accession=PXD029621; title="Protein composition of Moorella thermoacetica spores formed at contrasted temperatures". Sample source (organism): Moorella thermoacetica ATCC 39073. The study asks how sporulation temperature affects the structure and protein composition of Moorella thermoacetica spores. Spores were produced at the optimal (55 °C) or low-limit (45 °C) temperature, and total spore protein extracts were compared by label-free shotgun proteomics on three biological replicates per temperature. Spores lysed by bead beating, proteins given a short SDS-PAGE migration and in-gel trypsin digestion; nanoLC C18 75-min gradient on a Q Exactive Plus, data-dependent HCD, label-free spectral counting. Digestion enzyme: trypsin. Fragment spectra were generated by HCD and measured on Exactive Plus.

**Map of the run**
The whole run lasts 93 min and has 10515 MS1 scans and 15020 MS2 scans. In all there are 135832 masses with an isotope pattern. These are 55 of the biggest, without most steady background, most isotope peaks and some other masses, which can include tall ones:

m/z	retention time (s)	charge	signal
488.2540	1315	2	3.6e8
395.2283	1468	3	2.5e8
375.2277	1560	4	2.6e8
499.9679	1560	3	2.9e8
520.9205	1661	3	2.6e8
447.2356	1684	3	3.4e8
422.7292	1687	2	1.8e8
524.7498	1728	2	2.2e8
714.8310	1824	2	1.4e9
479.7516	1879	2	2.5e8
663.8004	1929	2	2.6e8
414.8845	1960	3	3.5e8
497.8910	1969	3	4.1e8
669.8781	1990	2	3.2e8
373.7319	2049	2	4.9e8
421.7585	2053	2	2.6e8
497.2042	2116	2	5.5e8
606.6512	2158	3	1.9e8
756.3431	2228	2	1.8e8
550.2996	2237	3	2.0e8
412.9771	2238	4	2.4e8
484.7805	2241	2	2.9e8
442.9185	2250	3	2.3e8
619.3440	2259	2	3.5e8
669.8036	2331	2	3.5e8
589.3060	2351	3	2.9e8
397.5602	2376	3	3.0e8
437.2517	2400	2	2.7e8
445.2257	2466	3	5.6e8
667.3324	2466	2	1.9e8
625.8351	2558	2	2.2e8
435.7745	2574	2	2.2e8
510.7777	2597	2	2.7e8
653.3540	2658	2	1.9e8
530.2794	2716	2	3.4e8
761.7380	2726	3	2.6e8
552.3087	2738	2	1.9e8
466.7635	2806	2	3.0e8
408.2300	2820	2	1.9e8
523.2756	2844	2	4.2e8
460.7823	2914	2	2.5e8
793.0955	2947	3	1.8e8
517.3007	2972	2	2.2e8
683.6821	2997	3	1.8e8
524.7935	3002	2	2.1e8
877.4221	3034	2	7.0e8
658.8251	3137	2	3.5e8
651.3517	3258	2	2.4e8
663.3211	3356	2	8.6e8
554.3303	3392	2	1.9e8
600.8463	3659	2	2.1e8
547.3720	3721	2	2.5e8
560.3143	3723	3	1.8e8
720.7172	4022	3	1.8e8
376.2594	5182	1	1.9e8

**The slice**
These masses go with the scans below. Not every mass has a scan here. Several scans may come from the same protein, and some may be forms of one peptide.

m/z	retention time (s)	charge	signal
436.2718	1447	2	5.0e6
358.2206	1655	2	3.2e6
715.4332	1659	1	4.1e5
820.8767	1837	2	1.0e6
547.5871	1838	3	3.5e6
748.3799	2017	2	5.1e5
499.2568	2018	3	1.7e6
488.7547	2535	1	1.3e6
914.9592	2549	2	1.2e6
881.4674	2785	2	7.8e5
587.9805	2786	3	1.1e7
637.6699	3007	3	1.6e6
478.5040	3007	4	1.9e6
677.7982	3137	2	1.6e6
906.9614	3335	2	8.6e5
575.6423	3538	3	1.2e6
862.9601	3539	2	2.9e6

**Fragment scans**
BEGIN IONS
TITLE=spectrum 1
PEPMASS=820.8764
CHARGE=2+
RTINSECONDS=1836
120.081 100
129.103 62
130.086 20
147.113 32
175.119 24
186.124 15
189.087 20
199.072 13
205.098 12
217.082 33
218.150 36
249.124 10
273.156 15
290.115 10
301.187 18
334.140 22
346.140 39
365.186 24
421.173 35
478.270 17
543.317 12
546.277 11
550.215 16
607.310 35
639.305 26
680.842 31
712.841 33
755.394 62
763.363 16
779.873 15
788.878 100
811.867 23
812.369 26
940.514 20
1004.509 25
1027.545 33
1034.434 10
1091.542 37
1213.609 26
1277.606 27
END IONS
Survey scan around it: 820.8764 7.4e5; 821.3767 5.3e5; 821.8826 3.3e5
Possible sequences:
1. DTFGESGKPDELM[Oxidation]AK	99%
Explained peaks:
120.08,imm. F
129.10,y1-H2O
130.09,y1-NH3
147.11,y1
186.12,internal GK
189.09,a2
199.07,b2-H2O
205.10,internal FG
217.08,b2
218.15,y2
249.12,internal TF
273.16,internal SGK
301.19,y3-CH4SO
334.14,internal FGE
346.14,b3-H2O
365.19,y3
421.17,b4
478.27,y4
543.32,y5-CH4SO
546.28,y10++
550.22,b5
607.31,y5
639.31,y12++
680.84,y13-CH4SO++
712.84,y13++
755.39,y7-CH4SO
763.36,y14++
788.88,p-CH4SO++
811.87,p-H2O++
812.37,p-NH3++
940.51,y9-CH4SO
1004.51,y9
1027.55,y10-CH4SO
1034.43,b10
1091.54,y10
1213.61,y12-CH4SO
1277.61,y12

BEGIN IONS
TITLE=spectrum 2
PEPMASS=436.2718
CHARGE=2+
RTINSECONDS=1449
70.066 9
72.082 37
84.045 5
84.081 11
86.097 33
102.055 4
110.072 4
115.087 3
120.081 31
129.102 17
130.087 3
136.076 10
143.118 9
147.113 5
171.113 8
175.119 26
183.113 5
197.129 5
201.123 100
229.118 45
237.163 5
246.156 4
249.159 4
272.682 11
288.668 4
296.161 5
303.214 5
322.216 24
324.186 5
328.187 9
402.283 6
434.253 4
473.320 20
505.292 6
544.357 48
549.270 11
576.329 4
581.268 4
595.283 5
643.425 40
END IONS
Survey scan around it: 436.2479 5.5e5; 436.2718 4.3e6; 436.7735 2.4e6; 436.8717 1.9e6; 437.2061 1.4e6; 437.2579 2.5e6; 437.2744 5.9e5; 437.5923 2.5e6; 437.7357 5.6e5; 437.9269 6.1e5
Possible sequences:
1. DIVAAVKR	99%
Explained peaks:
72.08,imm. V
84.08,imm. K-NH3
86.10,imm. L/I
143.12,internal VA-CO
171.11,internal VA
175.12,y1
201.12,a2
229.12,b2
237.16,y4++
272.68,y5++
303.21,y2
322.22,y6++
328.19,b3
402.28,y3
473.32,y4
544.36,y5
643.43,y6

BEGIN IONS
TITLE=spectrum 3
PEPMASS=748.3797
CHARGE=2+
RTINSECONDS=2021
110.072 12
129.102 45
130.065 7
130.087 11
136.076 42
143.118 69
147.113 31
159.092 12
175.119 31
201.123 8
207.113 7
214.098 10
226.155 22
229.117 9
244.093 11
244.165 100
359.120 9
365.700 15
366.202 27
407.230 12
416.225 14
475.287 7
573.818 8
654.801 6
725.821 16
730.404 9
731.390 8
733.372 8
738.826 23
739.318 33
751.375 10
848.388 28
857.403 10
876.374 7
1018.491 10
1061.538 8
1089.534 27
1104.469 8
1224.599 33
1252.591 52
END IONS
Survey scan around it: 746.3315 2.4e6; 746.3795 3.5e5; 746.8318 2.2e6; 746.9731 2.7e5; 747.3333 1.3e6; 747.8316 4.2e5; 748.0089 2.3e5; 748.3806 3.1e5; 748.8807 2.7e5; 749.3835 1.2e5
Possible sequences:
1. AYDQVRN[Deamidated]GIAYPK	98%
Explained peaks:
129.10,y1-H2O
130.09,y1-NH3
136.08,imm. Y
147.11,y1
207.11,a2
226.16,y2-H2O
244.09,internal DQ
244.17,y2
407.23,y3
573.82,y10++
848.39,b7
1018.49,b9
1061.54,a10
1089.53,b10
1224.60,a11
1252.59,b11

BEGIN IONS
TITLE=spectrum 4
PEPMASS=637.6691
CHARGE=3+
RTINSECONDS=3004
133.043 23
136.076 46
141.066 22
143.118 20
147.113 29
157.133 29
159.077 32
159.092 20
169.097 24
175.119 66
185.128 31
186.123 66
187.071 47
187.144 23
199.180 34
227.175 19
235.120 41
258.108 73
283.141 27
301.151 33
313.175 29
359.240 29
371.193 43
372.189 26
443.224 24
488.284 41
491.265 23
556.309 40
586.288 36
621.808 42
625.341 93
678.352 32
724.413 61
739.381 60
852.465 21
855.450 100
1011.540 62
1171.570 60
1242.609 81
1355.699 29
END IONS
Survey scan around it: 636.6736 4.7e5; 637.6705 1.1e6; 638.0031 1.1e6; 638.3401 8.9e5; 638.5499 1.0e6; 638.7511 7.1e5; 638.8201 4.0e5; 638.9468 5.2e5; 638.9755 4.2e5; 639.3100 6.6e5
Possible sequences:
1. GKDAAIIAC[Carbamidomethyl]GVMVHEALR	99%
Explained peaks:
133.04,imm. C(cam)
157.13,internal AI-CO
159.08,internal DA-CO
169.10,b2-NH3
175.12,y1
185.13,internal AI
186.12,b2
187.07,internal DA
199.18,internal II-CO
227.18,internal II
258.11,internal DAA
283.14,b3-H2O
301.15,b3
313.18,y5++
359.24,y3
371.19,internal DAAI
372.19,b4
443.22,b5
488.28,y4
556.31,b6
586.29,y10++
621.81,y11++
625.34,y5
678.35,y12++
724.41,y6
855.45,y7
1011.54,y9
1171.57,y10
1242.61,y11
1355.70,y12

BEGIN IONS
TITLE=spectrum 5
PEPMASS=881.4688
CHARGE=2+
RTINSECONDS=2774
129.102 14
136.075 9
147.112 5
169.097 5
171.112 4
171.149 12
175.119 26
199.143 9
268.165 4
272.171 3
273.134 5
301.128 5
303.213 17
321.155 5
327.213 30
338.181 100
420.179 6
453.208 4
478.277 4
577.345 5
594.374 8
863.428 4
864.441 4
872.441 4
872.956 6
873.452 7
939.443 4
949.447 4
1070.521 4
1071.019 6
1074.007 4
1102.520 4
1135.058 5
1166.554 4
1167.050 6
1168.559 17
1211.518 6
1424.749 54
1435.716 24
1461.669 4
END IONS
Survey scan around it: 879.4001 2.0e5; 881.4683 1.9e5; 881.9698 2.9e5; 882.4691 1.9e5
Possible sequences:
1. LGRPAVPVIYNEDYR	90%
Explained peaks:
136.08,imm. Y
169.10,internal PA
171.11,b2
175.12,y1
268.17,internal PAV
321.16,y2-NH3
327.21,b3
338.18,y2
453.21,y3
478.28,b5-NH3
577.35,b6-NH3
594.37,b6
872.96,p-NH3++
873.45,p-NH3++ iso1
1168.56,y9
1424.75,b13
1435.72,y12

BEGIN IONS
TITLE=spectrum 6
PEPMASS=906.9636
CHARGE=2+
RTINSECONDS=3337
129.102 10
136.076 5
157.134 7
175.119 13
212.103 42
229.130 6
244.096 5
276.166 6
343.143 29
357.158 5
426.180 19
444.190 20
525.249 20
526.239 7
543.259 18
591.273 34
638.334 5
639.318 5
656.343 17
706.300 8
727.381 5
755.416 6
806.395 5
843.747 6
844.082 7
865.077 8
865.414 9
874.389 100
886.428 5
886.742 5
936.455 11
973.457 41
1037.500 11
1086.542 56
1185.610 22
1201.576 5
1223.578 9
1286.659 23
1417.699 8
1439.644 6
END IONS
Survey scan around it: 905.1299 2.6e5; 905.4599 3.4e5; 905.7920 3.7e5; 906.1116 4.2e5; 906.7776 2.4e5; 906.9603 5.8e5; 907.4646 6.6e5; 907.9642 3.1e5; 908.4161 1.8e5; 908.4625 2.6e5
Possible sequences:
1. AIPNMTVIVPADGEETR	99%
Explained peaks:
157.13,a2
175.12,y1
212.10,internal PN
276.17,y2
343.14,internal PNM
444.19,internal PNMT
543.26,internal PNMTV
591.27,y5
656.34,internal PNMTVI
706.30,y6
727.38,b7
806.40,y15-NH3++
874.39,y8
973.46,y9
1086.54,y10
1185.61,y11
1286.66,y12
1417.70,y13

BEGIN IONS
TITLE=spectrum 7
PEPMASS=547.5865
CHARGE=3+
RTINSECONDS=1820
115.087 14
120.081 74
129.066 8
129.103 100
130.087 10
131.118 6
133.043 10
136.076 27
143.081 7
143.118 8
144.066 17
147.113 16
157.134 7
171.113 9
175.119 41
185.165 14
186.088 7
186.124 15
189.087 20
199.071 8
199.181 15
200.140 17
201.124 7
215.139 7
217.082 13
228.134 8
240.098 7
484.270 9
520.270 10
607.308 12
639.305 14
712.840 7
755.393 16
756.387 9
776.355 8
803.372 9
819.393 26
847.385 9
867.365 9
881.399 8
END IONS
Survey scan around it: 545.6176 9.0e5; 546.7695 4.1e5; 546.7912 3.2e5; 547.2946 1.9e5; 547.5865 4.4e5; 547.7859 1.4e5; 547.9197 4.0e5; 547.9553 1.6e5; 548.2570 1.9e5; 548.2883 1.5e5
Same neutral mass as scan 1, at another charge and at about the same time. Shared peaks include scan 1's b2, y1, y5, y12++ and y13++.
Possible sequences:
1. DTFGESGKPDELM[Oxidation]AK	90%
Explained peaks:
120.08,imm. F
129.10,y1-H2O
130.09,y1-NH3
147.11,y1
189.09,a2
199.07,b2-H2O
200.14,y2-H2O
201.12,y2-NH3
217.08,b2
607.31,y5
639.31,y12++
712.84,y13++
755.39,y7-CH4SO
819.39,y7

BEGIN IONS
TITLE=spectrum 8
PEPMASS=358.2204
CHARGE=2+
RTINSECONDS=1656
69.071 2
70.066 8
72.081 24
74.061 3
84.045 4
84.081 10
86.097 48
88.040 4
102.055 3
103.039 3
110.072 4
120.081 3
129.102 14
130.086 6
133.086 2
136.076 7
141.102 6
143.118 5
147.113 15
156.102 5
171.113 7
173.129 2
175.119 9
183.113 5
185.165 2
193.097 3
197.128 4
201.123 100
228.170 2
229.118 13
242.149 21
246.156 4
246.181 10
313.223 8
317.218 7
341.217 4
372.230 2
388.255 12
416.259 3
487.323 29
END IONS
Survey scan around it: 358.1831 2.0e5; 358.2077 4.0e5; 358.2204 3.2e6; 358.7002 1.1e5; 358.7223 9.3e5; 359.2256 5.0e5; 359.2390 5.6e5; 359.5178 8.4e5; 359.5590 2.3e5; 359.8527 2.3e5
Relative to scan 2, this peptide measures about 156.10 Da lighter. Recurring here: scan 2's b2. Shifted by that mass: that scan's y2 to 147.11 (y1 here), y3 to 246.18 (y2 here), y4 to 317.22 (y3 here), y5 to 388.26 (y4 here), y6 to 487.32 (y5 here).
Possible sequences:
1. DIVAAVK	99%
Explained peaks:
72.08,imm. V
84.08,imm. K-NH3
86.10,imm. L/I
88.04,a1
129.10,y1-H2O
130.09,y1-NH3
143.12,internal VA-CO
147.11,y1
171.11,internal VA
201.12,a2
228.17,y2-H2O
229.12,b2
242.15,internal VAA
246.18,y2
317.22,y3
341.22,internal VAAV
388.26,y4
487.32,y5

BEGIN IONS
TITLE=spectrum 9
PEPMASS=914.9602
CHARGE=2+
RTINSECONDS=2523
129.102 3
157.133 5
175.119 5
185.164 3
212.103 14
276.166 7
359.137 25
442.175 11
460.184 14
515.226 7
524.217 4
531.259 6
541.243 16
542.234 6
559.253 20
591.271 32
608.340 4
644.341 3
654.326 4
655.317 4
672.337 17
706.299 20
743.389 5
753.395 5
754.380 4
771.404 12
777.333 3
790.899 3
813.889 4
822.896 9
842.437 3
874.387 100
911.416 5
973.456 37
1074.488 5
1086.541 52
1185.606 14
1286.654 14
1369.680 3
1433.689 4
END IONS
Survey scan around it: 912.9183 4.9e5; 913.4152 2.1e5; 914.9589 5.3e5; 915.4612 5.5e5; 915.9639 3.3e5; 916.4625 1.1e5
Relative to scan 6, the neutral mass is about 15.99 Da heavier. The peaks in common include scan 6's y2, y5, y6, y8, y9, y10, y11 and y12. Shifted by that mass: that scan's y13 to 1433.69.
Possible sequences:
1. AIPNM[Oxidation]TVIVPADGEETR	99%
Explained peaks:
157.13,a2
175.12,y1
212.10,internal PN
276.17,y2
359.14,internal PNM[Oxidation]
460.18,internal PNM[Oxidation]T
559.25,internal PNM[Oxidation]TV
591.27,y5
672.34,internal PNM[Oxidation]TVI
706.30,y6
777.33,y7
790.90,y15-CH4SO++
813.89,y15-H2O++
822.90,y15++
874.39,y8
973.46,y9
1086.54,y10
1185.61,y11
1286.65,y12
1433.69,y13

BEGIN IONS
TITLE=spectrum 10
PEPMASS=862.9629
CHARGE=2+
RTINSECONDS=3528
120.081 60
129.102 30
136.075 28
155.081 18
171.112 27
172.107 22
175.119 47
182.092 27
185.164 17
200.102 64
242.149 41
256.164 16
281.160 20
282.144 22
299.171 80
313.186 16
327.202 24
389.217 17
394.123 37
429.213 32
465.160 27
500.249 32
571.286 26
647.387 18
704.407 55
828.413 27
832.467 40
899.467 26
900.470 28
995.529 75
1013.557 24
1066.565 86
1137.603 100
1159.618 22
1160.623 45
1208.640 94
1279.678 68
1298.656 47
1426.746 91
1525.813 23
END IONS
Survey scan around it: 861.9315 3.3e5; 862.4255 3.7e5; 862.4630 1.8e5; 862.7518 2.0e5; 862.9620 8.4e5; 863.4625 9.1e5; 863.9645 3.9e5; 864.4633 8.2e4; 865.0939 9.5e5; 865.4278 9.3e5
Possible sequences:
1. QAVFAAAAYQGPVYIR	99%
Explained peaks:
120.08,imm. F
136.08,imm. Y
155.08,internal GP
171.11,internal AV
172.11,a2
175.12,y1
182.09,b2-H2O
200.10,b2
281.16,b3-H2O
282.14,b3-NH3
299.17,b3
389.22,internal AVFA
429.21,b4-NH3
500.25,b5-NH3
571.29,b6-NH3
647.39,y5
704.41,y6
832.47,y7
995.53,y8
1066.57,y9
1137.60,y10
1208.64,y11
1279.68,y12
1426.75,y13
1525.81,y14

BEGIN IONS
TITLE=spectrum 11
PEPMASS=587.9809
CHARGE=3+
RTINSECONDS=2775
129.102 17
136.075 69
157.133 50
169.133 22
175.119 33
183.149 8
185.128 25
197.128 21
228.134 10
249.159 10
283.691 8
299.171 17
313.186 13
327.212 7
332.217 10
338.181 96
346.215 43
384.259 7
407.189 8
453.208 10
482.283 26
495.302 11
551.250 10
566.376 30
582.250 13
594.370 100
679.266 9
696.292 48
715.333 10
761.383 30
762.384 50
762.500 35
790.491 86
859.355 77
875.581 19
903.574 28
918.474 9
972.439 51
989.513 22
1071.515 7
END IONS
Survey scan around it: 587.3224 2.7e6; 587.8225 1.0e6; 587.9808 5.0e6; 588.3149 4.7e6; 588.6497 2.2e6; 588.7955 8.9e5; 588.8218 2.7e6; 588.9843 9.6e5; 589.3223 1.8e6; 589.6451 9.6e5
Same neutral mass as scan 5, at another charge and at about the same time. Recurring here: that scan's b3, b6, y1, y2 and y3.
Possible sequences:
1. LGRPAVPVIYNEDYR	99%
Explained peaks:
136.08,imm. Y
169.13,internal VP-CO
175.12,y1
197.13,internal VP
327.21,b3
338.18,y2
346.22,b7++
453.21,y3
495.30,b5
566.38,a6
582.25,y4
594.37,b6
679.27,y5-NH3
696.29,y5
762.50,a8
790.49,b8
859.36,y6
875.58,a9
903.57,b9
972.44,y7
1071.52,y8

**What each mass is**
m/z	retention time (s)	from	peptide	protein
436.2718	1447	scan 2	DIVAAVKR	Transketolase subunit B (Q2RLW7)
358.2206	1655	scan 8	DIVAAVK	Transketolase subunit B (Q2RLW7)
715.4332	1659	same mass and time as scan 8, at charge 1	DIVAAVK	Transketolase subunit B (Q2RLW7)
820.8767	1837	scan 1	DTFGESGKPDELM[Oxidation]AK	Transketolase subunit B (Q2RLW7)
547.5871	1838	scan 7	DTFGESGKPDELM[Oxidation]AK	Transketolase subunit B (Q2RLW7)
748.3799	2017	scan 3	AYDQVRN[Deamidated]GIAYPK	Transketolase subunit B (Q2RLW7)
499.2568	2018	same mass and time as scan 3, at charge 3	AYDQVRN[Deamidated]GIAYPK	Transketolase subunit B (Q2RLW7)
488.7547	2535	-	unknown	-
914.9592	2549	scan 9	AIPNM[Oxidation]TVIVPADGEETR	Transketolase subunit B (Q2RLW7)
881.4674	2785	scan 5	LGRPAVPVIYNEDYR	Transketolase subunit B (Q2RLW7)
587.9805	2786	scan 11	LGRPAVPVIYNEDYR	Transketolase subunit B (Q2RLW7)
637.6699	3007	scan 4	GKDAAIIAC[Carbamidomethyl]GVMVHEALR	Transketolase subunit B (Q2RLW7)
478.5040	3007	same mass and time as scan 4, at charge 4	GKDAAIIAC[Carbamidomethyl]GVMVHEALR	Transketolase subunit B (Q2RLW7)
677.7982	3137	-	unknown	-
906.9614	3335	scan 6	AIPNMTVIVPADGEETR	Transketolase subunit B (Q2RLW7)
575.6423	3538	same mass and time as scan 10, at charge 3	QAVFAAAAYQGPVYIR	Transketolase subunit B (Q2RLW7)
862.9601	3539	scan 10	QAVFAAAAYQGPVYIR	Transketolase subunit B (Q2RLW7)

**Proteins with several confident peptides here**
- Scans 1, 2, 3, 4, 5, 6, 7, 8, 9, 10 and 11: 8 peptides of Transketolase subunit B (Moth_0237, Q2RLW7). These scans cover residues 85-97, 129-176, 188-205, 277-291 and 298-305 of its 311 residues.